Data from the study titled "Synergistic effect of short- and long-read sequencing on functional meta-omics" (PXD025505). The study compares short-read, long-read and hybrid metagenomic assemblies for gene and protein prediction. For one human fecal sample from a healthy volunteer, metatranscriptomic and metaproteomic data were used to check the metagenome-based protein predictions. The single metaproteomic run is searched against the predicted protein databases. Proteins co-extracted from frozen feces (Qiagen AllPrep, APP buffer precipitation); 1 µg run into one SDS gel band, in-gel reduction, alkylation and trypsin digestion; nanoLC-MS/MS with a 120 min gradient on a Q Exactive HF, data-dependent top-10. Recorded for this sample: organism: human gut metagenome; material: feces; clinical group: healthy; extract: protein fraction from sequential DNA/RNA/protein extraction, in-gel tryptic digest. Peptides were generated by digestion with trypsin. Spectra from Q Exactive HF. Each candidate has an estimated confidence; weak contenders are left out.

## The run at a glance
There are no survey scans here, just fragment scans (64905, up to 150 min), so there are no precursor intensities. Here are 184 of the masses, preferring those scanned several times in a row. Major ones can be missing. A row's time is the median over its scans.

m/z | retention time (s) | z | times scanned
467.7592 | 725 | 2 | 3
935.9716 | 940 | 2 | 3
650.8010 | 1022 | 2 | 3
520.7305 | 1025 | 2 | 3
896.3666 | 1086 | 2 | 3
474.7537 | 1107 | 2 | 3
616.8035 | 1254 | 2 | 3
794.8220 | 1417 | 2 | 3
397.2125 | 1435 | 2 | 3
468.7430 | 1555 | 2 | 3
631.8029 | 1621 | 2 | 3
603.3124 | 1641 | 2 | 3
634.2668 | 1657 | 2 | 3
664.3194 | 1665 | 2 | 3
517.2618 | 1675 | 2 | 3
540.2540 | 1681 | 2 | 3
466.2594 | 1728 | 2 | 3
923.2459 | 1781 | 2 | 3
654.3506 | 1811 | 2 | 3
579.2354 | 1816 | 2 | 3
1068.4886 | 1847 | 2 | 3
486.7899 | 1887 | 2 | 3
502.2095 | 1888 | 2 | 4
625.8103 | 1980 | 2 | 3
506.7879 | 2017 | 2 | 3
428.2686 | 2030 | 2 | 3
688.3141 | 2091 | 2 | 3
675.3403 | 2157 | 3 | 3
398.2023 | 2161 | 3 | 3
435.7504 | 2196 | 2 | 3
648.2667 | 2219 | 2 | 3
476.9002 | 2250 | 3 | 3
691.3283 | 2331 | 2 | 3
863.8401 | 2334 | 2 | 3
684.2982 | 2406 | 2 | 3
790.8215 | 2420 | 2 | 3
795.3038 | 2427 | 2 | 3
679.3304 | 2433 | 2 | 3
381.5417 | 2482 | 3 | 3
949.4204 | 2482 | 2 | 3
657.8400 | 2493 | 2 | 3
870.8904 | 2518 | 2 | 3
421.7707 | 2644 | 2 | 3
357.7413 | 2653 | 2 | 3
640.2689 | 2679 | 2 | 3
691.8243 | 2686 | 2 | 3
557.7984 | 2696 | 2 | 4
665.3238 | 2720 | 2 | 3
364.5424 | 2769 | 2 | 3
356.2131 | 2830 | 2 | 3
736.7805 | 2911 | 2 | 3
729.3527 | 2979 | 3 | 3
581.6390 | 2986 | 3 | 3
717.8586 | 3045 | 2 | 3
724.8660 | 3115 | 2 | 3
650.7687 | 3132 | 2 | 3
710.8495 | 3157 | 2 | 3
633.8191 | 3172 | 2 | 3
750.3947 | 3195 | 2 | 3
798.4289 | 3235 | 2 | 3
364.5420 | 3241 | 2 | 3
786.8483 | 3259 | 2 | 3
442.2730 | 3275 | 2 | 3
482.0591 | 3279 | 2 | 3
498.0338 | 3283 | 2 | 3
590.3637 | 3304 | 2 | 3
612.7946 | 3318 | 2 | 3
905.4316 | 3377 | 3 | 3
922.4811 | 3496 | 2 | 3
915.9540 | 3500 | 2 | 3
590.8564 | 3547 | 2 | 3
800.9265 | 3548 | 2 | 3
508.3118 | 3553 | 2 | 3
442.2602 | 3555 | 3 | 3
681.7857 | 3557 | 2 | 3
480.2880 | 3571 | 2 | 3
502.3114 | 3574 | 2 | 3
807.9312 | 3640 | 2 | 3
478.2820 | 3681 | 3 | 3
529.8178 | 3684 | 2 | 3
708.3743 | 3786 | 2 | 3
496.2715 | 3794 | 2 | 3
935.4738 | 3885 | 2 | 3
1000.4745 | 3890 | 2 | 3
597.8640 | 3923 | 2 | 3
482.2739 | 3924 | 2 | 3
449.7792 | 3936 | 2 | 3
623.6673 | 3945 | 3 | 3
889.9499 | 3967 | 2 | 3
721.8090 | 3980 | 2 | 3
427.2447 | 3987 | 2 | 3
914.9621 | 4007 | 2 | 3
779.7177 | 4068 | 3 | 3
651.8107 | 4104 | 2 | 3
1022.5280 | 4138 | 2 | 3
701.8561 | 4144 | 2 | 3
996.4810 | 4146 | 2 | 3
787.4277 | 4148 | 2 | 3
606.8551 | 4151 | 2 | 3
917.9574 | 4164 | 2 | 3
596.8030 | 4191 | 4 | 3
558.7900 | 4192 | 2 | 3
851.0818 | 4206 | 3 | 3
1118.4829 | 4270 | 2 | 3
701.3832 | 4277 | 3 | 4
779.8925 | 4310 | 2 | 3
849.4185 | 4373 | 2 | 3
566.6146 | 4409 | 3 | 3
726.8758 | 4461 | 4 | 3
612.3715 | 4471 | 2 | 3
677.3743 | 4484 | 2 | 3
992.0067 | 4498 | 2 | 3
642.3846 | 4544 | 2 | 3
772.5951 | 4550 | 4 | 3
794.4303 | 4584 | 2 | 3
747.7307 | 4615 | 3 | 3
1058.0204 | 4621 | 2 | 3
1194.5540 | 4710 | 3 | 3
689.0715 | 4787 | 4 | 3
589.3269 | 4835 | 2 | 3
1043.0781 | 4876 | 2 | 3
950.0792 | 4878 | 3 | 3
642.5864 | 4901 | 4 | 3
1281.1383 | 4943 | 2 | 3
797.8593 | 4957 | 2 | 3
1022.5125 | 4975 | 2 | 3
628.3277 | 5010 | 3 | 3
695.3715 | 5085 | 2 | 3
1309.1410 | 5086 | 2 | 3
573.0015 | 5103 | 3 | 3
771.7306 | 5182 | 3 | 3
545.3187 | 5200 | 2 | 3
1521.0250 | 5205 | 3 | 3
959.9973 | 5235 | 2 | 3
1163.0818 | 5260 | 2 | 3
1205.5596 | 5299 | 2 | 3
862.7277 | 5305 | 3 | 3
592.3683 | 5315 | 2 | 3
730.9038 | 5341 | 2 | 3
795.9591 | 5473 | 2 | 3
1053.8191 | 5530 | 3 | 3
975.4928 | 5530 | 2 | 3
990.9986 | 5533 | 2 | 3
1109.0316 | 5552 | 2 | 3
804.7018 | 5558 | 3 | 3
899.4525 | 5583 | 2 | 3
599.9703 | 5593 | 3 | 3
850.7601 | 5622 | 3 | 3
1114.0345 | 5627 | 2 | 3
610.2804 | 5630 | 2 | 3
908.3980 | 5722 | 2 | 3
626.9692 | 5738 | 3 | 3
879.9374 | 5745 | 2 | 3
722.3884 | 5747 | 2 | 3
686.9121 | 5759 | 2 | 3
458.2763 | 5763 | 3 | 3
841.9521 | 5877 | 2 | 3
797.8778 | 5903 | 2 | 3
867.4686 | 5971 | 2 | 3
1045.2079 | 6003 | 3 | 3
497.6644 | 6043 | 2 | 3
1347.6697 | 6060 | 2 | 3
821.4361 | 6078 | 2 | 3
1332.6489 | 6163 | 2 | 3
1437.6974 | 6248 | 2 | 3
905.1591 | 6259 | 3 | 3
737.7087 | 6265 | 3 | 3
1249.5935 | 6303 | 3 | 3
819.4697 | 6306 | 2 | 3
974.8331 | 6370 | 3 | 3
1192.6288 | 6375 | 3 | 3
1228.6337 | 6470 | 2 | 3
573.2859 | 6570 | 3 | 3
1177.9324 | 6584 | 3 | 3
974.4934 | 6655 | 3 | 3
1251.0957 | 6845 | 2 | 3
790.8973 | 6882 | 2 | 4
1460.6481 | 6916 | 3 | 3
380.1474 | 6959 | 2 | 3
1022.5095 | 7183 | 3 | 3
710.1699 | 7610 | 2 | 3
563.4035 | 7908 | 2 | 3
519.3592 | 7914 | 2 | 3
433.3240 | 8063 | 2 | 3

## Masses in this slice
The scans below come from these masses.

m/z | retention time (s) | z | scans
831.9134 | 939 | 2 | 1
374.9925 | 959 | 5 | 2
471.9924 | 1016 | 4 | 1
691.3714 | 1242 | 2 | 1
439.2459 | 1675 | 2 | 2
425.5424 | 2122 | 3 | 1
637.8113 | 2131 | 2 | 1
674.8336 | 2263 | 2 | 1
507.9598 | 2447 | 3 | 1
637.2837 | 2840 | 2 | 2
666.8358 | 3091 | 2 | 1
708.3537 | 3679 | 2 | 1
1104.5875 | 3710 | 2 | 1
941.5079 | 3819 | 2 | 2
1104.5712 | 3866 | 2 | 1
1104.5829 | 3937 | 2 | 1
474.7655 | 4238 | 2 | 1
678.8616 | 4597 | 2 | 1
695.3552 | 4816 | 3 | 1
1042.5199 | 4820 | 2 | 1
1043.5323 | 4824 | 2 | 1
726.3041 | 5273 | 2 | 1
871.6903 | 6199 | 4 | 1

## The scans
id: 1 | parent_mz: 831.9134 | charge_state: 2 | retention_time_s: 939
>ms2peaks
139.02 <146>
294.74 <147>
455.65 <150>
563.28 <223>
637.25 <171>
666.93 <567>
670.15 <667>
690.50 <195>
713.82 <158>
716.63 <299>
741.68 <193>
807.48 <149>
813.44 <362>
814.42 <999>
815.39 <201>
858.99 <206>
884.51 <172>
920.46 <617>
Ranking: unknown

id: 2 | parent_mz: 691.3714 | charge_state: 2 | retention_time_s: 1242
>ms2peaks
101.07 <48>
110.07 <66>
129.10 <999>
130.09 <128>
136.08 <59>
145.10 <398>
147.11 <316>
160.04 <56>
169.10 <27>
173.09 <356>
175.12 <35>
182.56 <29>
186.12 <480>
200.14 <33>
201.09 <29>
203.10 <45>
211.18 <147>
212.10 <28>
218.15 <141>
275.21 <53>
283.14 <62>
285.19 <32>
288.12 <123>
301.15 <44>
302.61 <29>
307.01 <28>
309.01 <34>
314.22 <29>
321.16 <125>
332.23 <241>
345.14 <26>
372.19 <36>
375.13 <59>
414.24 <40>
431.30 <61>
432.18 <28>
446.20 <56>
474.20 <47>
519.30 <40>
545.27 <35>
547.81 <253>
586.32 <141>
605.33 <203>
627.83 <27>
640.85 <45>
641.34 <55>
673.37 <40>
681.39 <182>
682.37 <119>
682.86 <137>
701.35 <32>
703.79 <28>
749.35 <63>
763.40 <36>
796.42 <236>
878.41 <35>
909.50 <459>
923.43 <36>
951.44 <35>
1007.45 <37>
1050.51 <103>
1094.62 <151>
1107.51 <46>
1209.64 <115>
Ranking: {"TADGKLDSYVGKK": "99%"}
Marked peaks:
y_1-H2O: 129.10
y_1-NH3: 130.09
Y immonium: 136.08
a_2: 145.10
y_1: 147.11
b_2: 173.09
GK internal: 186.12
y_2: 275.21
VGK internal: 285.19
b_3: 288.12
DGK internal: 301.15
y_3: 332.23
b_4: 345.14
y_4: 431.30
y_9++: 519.30
b_11-H2O++: 545.27
y_10++: 547.81
b_6: 586.32
y_11++: 605.33
y_12++: 640.85
y_6: 681.39
precursor-NH3++: 682.86
b_7: 701.35
y_7: 796.42
y_8: 909.50
b_9: 951.44
b_10: 1050.51
y_10: 1094.62
y_11: 1209.64

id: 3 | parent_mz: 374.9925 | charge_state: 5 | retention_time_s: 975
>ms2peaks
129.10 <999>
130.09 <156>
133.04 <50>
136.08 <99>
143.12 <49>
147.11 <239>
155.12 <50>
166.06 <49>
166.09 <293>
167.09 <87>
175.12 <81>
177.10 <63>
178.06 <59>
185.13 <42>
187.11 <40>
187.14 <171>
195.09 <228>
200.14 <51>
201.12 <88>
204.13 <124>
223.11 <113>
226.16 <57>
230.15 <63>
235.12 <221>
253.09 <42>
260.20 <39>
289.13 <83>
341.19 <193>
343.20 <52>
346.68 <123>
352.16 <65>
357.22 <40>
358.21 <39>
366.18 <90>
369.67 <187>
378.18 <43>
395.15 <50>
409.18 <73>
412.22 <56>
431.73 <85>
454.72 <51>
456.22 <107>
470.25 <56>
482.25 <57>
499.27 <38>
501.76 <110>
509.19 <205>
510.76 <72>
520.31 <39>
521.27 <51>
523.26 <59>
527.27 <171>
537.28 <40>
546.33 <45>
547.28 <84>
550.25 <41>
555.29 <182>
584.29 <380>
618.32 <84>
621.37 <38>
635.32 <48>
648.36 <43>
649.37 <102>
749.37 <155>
Ranking: {"TKPHC(+57.02)NIGTIGHVDHGK": "99%"}
Marked peaks:
y_1-H2O: 129.10
y_1-NH3: 130.09
C(cam) immonium: 133.04
y_1: 147.11
y_2-NH3: 187.11
y_2: 204.13
b_2: 230.15
y_3: 341.19
y_6++: 346.68
y_7-H2O++: 366.18
b_6++: 369.67
PHC(+57.02) internal: 395.15
GHVD internal: 409.18
y_8++: 431.73
b_8++: 454.72
y_4: 456.22
y_9++: 482.25
y_10-H2O++: 501.76
PHC(+57.02)N internal: 509.19
y_10++: 510.76
y_5-H2O: 537.28
y_5: 555.29
y_7: 749.37

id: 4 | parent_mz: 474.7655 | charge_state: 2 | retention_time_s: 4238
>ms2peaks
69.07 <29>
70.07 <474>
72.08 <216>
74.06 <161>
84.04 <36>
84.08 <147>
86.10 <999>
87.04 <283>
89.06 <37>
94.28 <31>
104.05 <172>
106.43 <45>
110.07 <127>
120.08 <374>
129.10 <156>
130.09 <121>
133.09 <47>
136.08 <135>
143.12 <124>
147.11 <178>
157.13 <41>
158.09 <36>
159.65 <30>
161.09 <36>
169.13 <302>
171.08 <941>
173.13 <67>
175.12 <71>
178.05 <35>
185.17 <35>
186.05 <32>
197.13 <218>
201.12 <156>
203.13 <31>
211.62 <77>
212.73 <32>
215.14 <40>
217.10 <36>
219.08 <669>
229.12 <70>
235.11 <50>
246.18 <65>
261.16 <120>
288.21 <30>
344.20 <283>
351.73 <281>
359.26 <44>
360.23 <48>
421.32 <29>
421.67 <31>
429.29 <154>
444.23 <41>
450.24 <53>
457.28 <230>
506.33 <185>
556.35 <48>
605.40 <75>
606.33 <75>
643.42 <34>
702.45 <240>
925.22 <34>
Ranking: {"DMPVFLVK": "95%"}
Marked peaks:
P immonium: 70.07
V immonium: 72.08
K-NH3 immonium: 84.08
L/I immonium: 86.10
M immonium: 104.05
F immonium: 120.08
y_1-H2O: 129.10
y_1-NH3: 130.09
y_1: 147.11
PV-CO internal: 169.13
PV internal: 197.13
a_2: 219.08
y_2: 246.18
FL internal: 261.16
PVF internal: 344.20
y_6++: 351.73
y_3: 359.26
VFL internal: 360.23
PVFL internal: 457.28
y_4: 506.33
PVFLV internal: 556.35
y_5: 605.40
y_6: 702.45

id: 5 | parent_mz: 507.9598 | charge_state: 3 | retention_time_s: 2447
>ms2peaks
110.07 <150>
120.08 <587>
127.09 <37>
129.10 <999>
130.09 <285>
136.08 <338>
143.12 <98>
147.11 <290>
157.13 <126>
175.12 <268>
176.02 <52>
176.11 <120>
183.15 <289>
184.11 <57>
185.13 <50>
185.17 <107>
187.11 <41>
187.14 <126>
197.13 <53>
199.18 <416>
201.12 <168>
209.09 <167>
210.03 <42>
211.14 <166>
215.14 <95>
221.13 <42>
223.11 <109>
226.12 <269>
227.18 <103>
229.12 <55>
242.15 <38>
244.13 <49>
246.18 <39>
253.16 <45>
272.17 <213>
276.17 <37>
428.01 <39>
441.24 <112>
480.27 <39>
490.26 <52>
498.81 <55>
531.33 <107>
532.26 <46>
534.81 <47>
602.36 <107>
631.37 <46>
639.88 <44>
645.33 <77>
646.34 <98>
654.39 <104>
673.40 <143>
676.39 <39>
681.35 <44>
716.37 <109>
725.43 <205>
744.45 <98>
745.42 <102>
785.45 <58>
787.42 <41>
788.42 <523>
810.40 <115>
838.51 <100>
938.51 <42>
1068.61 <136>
Ranking: {"DKPLTEIAGHTIVK": "99%"}
Marked peaks:
H immonium: 110.07
y_1-H2O: 129.10
y_1-NH3: 130.09
y_1: 147.11
b_2-H2O: 226.12
b_2: 244.13
y_2: 246.18
y_10++: 534.81
y_12-NH3++: 631.37
y_12++: 639.88
y_6: 654.39
y_7: 725.43
y_8: 838.51
y_10: 1068.61

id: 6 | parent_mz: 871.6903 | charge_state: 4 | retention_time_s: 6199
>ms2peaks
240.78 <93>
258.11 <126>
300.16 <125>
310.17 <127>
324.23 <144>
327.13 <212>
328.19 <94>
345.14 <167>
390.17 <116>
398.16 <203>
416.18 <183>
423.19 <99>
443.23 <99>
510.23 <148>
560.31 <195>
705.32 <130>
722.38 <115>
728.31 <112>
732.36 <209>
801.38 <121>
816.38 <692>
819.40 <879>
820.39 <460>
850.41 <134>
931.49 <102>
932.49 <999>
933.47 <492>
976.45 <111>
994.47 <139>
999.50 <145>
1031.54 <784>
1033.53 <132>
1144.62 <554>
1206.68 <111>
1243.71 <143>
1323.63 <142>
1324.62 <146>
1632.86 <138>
Ranking: {"GTADAISQNIDFIDKFDPEYVLVLSGDHIYK": "90%"}
Marked peaks:
ADA internal: 258.11
DAI internal: 300.16
y_2: 310.17
b_4-H2O: 327.13
b_4: 345.14
PEY internal: 390.17
b_5-H2O: 398.16
b_5: 416.18
y_4: 560.31
y_6: 732.36
y_7-H2O: 801.38
y_7: 819.40
y_8: 932.49
y_9: 1031.54
y_10: 1144.62
y_11: 1243.71
y_14: 1632.86

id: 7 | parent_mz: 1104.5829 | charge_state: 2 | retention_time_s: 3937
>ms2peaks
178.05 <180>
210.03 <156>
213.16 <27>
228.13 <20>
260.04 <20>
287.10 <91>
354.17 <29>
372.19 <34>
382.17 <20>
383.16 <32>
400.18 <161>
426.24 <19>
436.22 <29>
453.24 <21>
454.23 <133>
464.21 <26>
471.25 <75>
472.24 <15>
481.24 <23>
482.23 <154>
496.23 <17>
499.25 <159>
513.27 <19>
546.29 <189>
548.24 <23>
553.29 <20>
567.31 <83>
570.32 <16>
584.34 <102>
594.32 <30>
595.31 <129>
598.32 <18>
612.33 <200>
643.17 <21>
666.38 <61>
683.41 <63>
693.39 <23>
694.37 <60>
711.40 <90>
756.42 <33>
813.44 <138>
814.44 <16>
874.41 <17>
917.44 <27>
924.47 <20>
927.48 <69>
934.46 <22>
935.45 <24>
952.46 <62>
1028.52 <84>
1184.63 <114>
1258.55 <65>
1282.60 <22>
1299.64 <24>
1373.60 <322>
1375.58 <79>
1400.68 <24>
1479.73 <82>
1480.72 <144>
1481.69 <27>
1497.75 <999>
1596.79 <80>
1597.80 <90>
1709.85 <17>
Ranking: {"LVN(+0.98)GNLVPTDGVTNGPLPSNTK": "90%", "LVNGN(+0.98)LVPTDGVTNGPLPSNTK": "5%"}
Marked peaks, assuming the first:
b_2: 213.16
NL internal: 228.13
N(+0.98)GN internal: 287.10
GVTN internal: 372.19
N(+0.98)GNL internal: 400.18
a_5: 471.25
b_5-H2O: 481.24
b_5-NH3: 482.23
b_5: 499.25
y_5: 546.29
a_6: 584.34
b_6-H2O: 594.32
b_6-NH3: 595.31
b_6: 612.33
a_7: 683.41
b_7-H2O: 693.39
b_7-NH3: 694.37
b_7: 711.40
y_7: 756.42
y_8: 813.44
y_9: 927.48
y_10: 1028.52
y_12: 1184.63
y_13: 1299.64
y_14: 1400.68
y_15-H2O: 1479.73
y_15-NH3: 1480.72
y_15: 1497.75

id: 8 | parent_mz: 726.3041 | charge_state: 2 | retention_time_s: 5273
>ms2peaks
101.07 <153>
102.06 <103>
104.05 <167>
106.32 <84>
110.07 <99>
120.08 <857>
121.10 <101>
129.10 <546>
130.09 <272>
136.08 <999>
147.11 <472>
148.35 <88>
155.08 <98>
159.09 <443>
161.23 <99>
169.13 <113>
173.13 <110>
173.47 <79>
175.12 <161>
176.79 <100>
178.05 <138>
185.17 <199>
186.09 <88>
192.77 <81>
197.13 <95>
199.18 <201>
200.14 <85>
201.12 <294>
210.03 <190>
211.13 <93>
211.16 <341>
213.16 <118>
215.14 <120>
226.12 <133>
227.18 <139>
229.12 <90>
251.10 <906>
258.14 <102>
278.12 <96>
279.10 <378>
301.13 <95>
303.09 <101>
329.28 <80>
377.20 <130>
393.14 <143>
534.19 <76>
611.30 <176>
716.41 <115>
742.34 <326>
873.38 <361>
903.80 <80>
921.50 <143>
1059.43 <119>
Ranking: {"DYNWMMSFTEK": "99%"}
Marked peaks:
E immonium: 102.06
M immonium: 104.05
F immonium: 120.08
y_1-H2O: 129.10
y_1-NH3: 130.09
Y immonium: 136.08
y_1: 147.11
W immonium: 159.09
a_2: 251.10
y_2-H2O: 258.14
b_2: 279.10
y_3: 377.20
b_3: 393.14
y_5: 611.30
y_6: 742.34
y_7: 873.38

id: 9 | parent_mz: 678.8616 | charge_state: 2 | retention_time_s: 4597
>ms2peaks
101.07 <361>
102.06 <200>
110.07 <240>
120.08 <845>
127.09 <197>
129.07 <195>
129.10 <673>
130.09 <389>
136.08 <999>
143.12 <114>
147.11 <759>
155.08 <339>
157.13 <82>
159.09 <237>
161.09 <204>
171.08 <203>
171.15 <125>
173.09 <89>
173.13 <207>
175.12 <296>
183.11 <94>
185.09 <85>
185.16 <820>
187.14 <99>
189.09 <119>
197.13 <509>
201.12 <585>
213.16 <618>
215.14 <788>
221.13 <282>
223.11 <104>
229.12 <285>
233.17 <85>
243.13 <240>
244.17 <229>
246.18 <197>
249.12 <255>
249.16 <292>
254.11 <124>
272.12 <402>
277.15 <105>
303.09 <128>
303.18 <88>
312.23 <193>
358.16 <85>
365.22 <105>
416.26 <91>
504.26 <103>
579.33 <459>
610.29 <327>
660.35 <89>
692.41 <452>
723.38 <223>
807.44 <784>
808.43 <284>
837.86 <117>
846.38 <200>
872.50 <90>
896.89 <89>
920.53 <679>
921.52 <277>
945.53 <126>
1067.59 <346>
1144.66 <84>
Ranking: {"TSTFLDIYIQR": "99%"}
Marked peaks:
Q immonium: 101.07
F immonium: 120.08
Y immonium: 136.08
a_2: 161.09
b_2-H2O: 171.08
y_1: 175.12
b_2: 189.09
b_3-H2O: 272.12
y_2: 303.18
y_3: 416.26
y_4: 579.33
y_5: 692.41
y_6: 807.44
y_7: 920.53
y_8: 1067.59

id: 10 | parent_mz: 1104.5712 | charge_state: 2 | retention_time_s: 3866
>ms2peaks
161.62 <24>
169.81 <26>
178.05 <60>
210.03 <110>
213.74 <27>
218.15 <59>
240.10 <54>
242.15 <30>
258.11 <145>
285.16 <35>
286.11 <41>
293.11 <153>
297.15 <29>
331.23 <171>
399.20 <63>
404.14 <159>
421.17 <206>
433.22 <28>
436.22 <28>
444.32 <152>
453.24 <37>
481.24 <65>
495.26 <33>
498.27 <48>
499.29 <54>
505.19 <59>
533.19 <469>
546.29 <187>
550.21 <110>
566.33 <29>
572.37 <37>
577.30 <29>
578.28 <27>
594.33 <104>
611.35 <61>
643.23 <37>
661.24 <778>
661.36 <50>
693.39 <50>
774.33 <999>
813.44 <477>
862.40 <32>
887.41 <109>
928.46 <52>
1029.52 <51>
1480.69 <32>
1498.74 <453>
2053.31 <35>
Ranking: {"LVNGNLVPTDGVTN(+0.98)GPLPSNTK": "90%"}
Marked peaks:
GNL internal: 285.16
NGN internal: 286.11
NGNL internal: 399.20
b_5-NH3: 481.24
b_5: 498.27
y_5: 546.29
b_6-NH3: 594.33
b_6: 611.35
b_7-NH3: 693.39
y_8: 813.44
y_9: 928.46
y_10: 1029.52
y_15: 1498.74

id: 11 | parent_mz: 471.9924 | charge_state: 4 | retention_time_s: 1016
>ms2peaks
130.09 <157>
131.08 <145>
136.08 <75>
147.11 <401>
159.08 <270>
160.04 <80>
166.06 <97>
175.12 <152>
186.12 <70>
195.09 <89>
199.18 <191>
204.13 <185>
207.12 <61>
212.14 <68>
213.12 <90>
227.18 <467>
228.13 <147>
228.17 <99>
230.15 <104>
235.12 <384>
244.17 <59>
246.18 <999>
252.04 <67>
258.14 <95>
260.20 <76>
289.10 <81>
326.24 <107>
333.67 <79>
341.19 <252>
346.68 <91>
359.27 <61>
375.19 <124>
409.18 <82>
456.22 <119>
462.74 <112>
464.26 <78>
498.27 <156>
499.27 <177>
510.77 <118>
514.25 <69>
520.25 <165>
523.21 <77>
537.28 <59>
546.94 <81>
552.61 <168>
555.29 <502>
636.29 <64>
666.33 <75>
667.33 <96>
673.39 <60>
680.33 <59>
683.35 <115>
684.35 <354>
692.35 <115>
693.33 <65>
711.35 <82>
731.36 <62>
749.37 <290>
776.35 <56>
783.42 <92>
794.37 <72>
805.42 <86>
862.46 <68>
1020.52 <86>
Against scan 3, this peptide measures about 14.01 Da heavier. The peaks in common include that scan's y_1, y_2, y_3, y_4, y_5, y_6++, y_7 and y_10++.
Ranking: {"TKPHC(+71.04)NIGTIGHVDHGK": "70%"}
Marked peaks:
y_1-NH3: 130.09
y_1: 147.11
y_2-H2O: 186.12
y_2: 204.13
b_2-H2O: 212.14
b_2-NH3: 213.12
b_2: 230.15
y_3: 341.19
y_6++: 346.68
y_7++: 375.19
y_4: 456.22
b_4: 464.26
y_10++: 510.77
y_14+++: 520.25
PHC(+71.04)N internal: 523.21
y_5-H2O: 537.28
y_15+++: 552.61
y_5: 555.29
PHC(+71.04)NI internal: 636.29
y_6: 692.35
y_13++: 711.35
y_7-H2O: 731.36
y_7: 749.37
y_8: 862.46
y_10: 1020.52

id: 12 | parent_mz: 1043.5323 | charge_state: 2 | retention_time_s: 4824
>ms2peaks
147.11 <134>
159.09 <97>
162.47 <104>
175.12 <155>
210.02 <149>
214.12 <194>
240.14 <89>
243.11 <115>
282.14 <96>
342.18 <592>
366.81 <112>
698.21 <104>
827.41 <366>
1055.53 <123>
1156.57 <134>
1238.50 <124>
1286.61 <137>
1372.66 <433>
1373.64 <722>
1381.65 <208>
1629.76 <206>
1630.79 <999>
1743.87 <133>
Ranking: {"VNQIGSLSETLDAIEMAHR via the M+2 peak": "90%"}
Marked peaks:
y_1: 175.12
b_2: 214.12
b_3: 342.18
y_7: 827.41
y_9: 1055.53
y_10: 1156.57
y_12: 1372.66
y_15: 1629.76

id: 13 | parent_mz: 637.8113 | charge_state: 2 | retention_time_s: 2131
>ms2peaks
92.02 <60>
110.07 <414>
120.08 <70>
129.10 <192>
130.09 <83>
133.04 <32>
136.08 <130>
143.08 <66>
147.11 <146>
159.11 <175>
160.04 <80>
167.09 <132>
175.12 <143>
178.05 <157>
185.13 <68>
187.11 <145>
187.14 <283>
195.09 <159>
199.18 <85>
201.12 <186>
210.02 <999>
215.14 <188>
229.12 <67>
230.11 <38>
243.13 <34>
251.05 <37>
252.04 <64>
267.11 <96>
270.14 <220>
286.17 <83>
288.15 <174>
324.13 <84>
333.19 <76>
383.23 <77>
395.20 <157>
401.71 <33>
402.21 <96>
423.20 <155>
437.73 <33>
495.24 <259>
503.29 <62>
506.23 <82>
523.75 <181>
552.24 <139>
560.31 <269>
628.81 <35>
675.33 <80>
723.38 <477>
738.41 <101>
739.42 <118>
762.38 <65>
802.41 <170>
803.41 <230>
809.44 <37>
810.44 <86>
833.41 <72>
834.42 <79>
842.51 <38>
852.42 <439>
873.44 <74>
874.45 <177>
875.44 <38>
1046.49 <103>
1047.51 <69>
Ranking: {"DLGHEYGAVTGR": "99%"}
Marked peaks:
H immonium: 110.07
Y immonium: 136.08
y_1: 175.12
a_2: 201.12
b_2: 229.12
GHE internal: 324.13
y_3: 333.19
a_4: 395.20
b_4: 423.20
y_9++: 495.24
y_5: 503.29
y_10++: 523.75
b_5: 552.24
y_6: 560.31
precursor-H2O++: 628.81
y_7: 723.38
y_8-H2O: 834.42
y_8: 852.42
y_10: 1046.49

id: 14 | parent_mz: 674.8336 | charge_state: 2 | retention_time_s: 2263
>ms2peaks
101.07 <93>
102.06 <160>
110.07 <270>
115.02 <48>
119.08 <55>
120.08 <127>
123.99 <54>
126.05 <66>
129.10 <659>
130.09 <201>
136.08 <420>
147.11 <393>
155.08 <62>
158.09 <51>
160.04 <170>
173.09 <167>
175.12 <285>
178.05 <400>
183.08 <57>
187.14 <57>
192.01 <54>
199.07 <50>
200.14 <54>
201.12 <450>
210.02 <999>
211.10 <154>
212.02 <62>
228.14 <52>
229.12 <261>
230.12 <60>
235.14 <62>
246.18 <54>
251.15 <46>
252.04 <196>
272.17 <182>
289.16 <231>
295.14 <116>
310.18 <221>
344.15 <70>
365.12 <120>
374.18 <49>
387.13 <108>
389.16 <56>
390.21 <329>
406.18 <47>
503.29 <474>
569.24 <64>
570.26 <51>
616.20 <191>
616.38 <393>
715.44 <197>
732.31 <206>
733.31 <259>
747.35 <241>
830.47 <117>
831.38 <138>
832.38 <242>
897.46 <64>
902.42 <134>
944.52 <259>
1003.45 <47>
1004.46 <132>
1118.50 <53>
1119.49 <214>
Ranking: {"EAGM(+15.99)NDVILTGGR": "99%"}
Marked peaks:
a_1: 102.06
y_1-NH3: 158.09
a_2: 173.09
y_1: 175.12
b_2-H2O: 183.08
a_3: 230.12
y_3: 289.16
b_4-H2O: 387.13
y_4: 390.21
y_5: 503.29
b_6-H2O: 616.20
y_6: 616.38
y_7: 715.44
y_8: 830.47
y_9: 944.52

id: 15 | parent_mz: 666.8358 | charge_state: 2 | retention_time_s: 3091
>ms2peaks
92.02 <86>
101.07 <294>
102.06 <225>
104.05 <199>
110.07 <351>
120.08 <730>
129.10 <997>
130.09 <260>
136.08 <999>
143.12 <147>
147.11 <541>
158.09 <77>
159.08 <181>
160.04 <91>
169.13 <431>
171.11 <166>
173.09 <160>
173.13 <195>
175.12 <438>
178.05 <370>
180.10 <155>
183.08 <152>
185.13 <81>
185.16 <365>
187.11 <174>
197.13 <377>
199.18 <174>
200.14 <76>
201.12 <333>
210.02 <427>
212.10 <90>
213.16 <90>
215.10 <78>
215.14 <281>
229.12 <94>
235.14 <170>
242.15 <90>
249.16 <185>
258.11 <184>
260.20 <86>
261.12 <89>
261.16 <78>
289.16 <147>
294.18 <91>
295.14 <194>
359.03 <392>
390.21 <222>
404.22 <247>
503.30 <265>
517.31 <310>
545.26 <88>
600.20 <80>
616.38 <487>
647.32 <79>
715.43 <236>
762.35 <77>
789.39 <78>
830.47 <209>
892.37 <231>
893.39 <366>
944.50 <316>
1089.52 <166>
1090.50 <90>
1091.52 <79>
Relative to scan 14, the neutral mass is about 16.00 Da lighter. Recurring here: scan 14's y_1, y_3, y_4, y_5, y_6, y_7, y_8 and y_9.
Ranking: {"EAGMNDVILTGGR": "99%"}
Marked peaks:
a_1: 102.06
M immonium: 104.05
y_1-NH3: 158.09
a_2: 173.09
y_1: 175.12
b_2-H2O: 183.08
b_3: 258.11
y_3: 289.16
y_4: 390.21
y_5: 503.30
b_6-H2O: 600.20
y_6: 616.38
y_7: 715.43
y_8: 830.47
y_9: 944.50

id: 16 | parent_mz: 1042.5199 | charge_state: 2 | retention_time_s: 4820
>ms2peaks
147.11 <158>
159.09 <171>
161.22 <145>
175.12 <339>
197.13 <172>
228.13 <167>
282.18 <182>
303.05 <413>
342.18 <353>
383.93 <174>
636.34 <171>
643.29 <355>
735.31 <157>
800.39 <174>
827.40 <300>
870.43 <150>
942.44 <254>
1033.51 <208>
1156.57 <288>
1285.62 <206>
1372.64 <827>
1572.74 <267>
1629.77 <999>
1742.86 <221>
Ranking: {"VNQIGSLSETLDAIEMAHR": "90%"}
Marked peaks:
y_1: 175.12
b_3: 342.18
y_5: 643.29
y_7: 827.40
y_8: 942.44
precursor-H2O++: 1033.51
y_10: 1156.57
y_11: 1285.62
y_12: 1372.64
y_14: 1572.74
y_15: 1629.77
y_16: 1742.86

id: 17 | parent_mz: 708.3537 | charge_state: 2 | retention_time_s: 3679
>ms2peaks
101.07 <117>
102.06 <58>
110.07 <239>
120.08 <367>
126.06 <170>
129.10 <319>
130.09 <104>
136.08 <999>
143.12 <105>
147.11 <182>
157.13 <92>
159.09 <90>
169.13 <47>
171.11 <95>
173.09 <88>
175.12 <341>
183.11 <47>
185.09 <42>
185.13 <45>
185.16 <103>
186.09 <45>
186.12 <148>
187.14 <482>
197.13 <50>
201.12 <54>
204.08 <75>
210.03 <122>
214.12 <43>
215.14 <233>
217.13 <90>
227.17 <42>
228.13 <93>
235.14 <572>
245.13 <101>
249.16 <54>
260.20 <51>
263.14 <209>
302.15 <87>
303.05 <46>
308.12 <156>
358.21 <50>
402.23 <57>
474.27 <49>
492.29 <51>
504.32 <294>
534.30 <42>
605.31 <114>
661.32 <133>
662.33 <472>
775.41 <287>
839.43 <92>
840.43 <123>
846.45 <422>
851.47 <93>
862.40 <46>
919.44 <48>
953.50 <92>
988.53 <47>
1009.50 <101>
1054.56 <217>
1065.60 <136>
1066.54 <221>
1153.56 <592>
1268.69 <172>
Ranking: {"VYSGYALGMGIER": "99%"}
Marked peaks:
E immonium: 102.06
Y immonium: 136.08
LG-CO internal: 143.12
AL-CO internal: 157.13
LG internal: 171.11
y_1: 175.12
AL internal: 185.13
a_2: 235.14
b_2-H2O: 245.13
b_2: 263.14
YSG internal: 308.12
y_4: 474.27
y_5: 605.31
y_6: 662.33
y_7: 775.41
y_8: 846.45
y_10: 1066.54
y_11: 1153.56

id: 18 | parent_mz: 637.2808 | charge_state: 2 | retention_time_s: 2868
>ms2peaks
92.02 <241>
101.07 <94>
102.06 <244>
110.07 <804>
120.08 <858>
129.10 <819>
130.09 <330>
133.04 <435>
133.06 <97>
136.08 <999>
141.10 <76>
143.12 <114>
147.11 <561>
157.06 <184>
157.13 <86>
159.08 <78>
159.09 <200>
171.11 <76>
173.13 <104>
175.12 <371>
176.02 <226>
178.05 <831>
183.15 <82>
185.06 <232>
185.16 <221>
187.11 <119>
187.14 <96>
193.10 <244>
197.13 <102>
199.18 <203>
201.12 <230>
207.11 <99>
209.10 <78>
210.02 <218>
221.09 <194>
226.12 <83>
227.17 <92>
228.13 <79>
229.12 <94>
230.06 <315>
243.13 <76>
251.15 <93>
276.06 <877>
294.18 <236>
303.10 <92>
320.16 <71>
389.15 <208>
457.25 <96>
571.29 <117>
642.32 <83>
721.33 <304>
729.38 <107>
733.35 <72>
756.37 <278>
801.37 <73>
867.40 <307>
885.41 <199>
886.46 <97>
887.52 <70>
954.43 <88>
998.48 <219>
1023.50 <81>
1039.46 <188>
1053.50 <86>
Ranking: {"C(+57.02)DLENANYFK": "99%"}
Marked peaks:
E immonium: 102.06
F immonium: 120.08
y_1-H2O: 129.10
y_1-NH3: 130.09
a_1: 133.04
Y immonium: 136.08
y_1: 147.11
b_2: 276.06
y_2: 294.18
b_3: 389.15
y_3: 457.25
y_4: 571.29
y_5: 642.32
y_6: 756.37
y_7-H2O: 867.40
y_7: 885.41

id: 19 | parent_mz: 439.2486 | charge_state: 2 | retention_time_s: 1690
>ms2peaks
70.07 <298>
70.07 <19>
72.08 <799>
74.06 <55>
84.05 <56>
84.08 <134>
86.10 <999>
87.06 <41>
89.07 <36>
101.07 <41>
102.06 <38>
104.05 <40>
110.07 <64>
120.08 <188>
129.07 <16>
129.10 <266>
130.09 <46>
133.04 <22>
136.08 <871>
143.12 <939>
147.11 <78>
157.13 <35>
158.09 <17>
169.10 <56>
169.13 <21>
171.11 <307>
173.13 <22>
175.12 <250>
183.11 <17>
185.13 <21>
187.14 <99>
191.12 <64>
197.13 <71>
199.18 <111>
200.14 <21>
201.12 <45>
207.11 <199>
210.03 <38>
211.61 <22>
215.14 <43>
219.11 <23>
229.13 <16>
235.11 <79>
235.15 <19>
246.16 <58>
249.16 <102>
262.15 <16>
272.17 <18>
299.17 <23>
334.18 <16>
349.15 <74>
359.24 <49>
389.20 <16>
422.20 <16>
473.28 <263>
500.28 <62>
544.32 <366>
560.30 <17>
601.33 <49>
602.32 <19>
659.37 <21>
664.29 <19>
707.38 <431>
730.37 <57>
Ranking: {"AVYANIAR": "99%"}
Marked peaks:
V immonium: 72.08
L/I immonium: 86.10
N immonium: 87.06
Y immonium: 136.08
a_2: 143.12
IA-CO internal: 157.13
y_1-NH3: 158.09
b_2: 171.11
y_1: 175.12
IA internal: 185.13
YA-CO internal: 207.11
y_2-NH3: 229.13
YA internal: 235.11
y_2: 246.16
ANI internal: 299.17
b_3: 334.18
YAN internal: 349.15
y_3: 359.24
y_4: 473.28
y_5: 544.32
y_6: 707.38

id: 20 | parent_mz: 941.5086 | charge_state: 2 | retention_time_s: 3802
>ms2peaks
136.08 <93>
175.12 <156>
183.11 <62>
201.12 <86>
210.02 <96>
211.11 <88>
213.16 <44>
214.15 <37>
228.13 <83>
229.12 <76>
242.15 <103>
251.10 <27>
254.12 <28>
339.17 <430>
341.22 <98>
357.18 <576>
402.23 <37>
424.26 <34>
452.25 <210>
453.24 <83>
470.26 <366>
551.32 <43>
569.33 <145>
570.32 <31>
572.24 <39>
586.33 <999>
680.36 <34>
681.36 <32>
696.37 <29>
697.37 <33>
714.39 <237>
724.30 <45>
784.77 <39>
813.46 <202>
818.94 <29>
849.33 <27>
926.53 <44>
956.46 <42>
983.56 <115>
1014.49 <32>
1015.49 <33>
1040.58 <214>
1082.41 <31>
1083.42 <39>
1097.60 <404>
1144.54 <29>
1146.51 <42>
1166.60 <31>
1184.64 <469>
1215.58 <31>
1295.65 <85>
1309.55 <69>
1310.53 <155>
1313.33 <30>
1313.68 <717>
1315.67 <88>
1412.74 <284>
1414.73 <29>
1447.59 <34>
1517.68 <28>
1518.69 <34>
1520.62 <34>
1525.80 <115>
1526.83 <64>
Ranking: unknown

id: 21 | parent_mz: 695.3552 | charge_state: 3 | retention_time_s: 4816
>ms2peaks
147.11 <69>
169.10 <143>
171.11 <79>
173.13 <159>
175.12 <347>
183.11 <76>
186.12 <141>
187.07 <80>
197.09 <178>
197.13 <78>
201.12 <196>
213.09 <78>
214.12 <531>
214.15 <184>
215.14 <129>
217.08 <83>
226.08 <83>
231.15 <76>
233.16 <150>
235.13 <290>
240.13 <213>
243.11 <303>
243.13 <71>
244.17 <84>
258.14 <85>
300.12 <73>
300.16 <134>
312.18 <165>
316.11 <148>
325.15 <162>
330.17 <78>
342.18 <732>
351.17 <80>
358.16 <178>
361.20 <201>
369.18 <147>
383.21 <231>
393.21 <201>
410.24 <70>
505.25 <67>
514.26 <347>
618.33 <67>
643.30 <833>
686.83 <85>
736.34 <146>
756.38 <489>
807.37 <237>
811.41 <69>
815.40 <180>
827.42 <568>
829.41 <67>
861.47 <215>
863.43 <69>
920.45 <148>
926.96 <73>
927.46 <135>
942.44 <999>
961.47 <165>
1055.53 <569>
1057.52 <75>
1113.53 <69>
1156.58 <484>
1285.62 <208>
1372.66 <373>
The same neutral mass as scan 16, in a different charge state and at about the same time. The peaks in common include that scan's b_3, y_1, y_5, y_7, y_8, y_10, y_11 and y_12.
Ranking: {"VNQIGSLSETLDAIEMAHR": "99%"}
Marked peaks:
IG internal: 171.11
SL-CO internal: 173.13
y_1: 175.12
SL-H2O internal: 183.11
a_2: 186.12
DA internal: 187.07
b_2-NH3: 197.09
TL-H2O internal: 197.13
SL internal: 201.12
b_2: 214.12
TL internal: 215.14
SE internal: 217.08
IGS-H2O internal: 240.13
NQ internal: 243.11
IE internal: 243.13
IGS internal: 258.14
LDA internal: 300.16
y_2: 312.18
b_3-NH3: 325.15
LSE internal: 330.17
b_3: 342.18
y_3: 383.21
y_4: 514.26
y_5: 643.30
y_12++: 686.83
y_6: 756.38
y_15++: 815.40
y_7: 827.42
y_16-NH3++: 863.43
y_17-H2O++: 926.96
y_17-NH3++: 927.46
y_8: 942.44
y_9: 1055.53
y_10: 1156.58
y_11: 1285.62
y_12: 1372.66

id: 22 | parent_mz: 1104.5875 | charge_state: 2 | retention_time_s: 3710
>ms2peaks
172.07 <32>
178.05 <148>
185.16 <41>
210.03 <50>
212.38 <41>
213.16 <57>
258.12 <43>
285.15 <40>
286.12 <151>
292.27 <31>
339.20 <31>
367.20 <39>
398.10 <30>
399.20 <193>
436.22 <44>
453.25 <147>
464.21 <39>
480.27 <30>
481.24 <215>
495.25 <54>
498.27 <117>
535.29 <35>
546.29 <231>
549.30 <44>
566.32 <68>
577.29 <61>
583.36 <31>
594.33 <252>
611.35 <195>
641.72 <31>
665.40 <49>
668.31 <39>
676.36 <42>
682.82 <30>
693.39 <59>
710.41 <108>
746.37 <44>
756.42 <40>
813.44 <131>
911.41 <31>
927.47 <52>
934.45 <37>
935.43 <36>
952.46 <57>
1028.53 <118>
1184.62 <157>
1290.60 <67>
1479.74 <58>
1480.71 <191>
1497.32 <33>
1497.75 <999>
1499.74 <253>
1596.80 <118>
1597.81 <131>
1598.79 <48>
Ranking: {"LVNGNLVPTDGVTNGPLPSNTK via the M+1 peak": "90%"}
Marked peaks:
NG internal: 172.07
a_2: 185.16
b_2: 213.16
GNL internal: 285.15
b_4-NH3: 367.20
NGNL internal: 399.20
b_5-NH3: 481.24
b_5: 498.27
y_5: 546.29
b_6-NH3: 594.33
b_6: 611.35
b_7-NH3: 693.39
b_7: 710.41
y_7: 756.42
y_8: 813.44
y_9: 927.47
y_10: 1028.53
y_12: 1184.62
y_15-H2O: 1479.74
y_15-NH3: 1480.71
y_15: 1497.75
y_16: 1596.80
y_16 isotope: 1597.81

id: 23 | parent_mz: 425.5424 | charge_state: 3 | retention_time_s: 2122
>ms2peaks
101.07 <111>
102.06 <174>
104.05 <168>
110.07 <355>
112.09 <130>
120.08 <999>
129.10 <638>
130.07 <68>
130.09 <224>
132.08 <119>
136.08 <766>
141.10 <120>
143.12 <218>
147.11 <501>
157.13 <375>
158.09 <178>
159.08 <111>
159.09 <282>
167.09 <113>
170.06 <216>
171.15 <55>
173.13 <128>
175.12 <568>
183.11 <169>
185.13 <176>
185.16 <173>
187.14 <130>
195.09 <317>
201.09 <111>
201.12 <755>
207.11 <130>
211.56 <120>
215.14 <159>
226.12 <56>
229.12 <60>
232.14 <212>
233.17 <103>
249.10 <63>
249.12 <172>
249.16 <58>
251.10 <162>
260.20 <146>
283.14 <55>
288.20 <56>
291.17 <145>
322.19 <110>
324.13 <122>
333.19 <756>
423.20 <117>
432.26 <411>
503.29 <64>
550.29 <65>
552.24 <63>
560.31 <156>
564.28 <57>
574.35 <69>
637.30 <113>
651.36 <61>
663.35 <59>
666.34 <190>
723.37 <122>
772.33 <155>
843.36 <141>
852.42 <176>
The same neutral mass as scan 13, in a different charge state and at about the same time. Recurring here: that scan's b_4, b_5, y_1, y_3, y_5, y_6, y_7 and y_8.
Ranking: {"DLGHEYGAVTGR": "99%"}
Marked peaks:
E immonium: 102.06
H immonium: 110.07
R-NH3 immonium: 112.09
Y immonium: 136.08
y_1-NH3: 158.09
y_1: 175.12
a_2: 201.12
b_2: 229.12
y_2: 232.14
GHE internal: 324.13
y_3: 333.19
b_4: 423.20
y_4: 432.26
y_5: 503.29
b_5: 552.24
y_6: 560.31
y_7: 723.37
b_7: 772.33
b_8: 843.36
y_8: 852.42

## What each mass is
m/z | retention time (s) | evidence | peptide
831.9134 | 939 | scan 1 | unknown
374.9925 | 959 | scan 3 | TKPHC(+57.02)NIGTIGHVDHGK
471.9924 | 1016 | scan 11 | TKPHC(+71.04)NIGTIGHVDHGK (uncertain)
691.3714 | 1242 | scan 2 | TADGKLDSYVGKK
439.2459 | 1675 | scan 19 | AVYANIAR
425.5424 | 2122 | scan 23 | DLGHEYGAVTGR
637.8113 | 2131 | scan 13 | DLGHEYGAVTGR
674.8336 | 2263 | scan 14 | EAGM(+15.99)NDVILTGGR
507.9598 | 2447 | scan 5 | DKPLTEIAGHTIVK
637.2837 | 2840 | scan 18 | C(+57.02)DLENANYFK
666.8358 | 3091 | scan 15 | EAGMNDVILTGGR
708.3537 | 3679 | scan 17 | VYSGYALGMGIER
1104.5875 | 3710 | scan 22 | LVNGNLVPTDGVTNGPLPSNTK via the M+1 peak
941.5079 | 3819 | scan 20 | unknown
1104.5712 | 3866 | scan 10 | LVNGNLVPTDGVTN(+0.98)GPLPSNTK
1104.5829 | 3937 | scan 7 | LVN(+0.98)GNLVPTDGVTNGPLPSNTK (site uncertain)
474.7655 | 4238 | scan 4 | DMPVFLVK
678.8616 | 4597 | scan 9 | TSTFLDIYIQR
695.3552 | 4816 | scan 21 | VNQIGSLSETLDAIEMAHR
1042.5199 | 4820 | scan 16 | VNQIGSLSETLDAIEMAHR
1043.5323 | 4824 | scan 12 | VNQIGSLSETLDAIEMAHR via the M+2 peak
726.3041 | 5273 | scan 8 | DYNWMMSFTEK
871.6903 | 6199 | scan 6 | GTADAISQNIDFIDKFDPEYVLVLSGDHIYK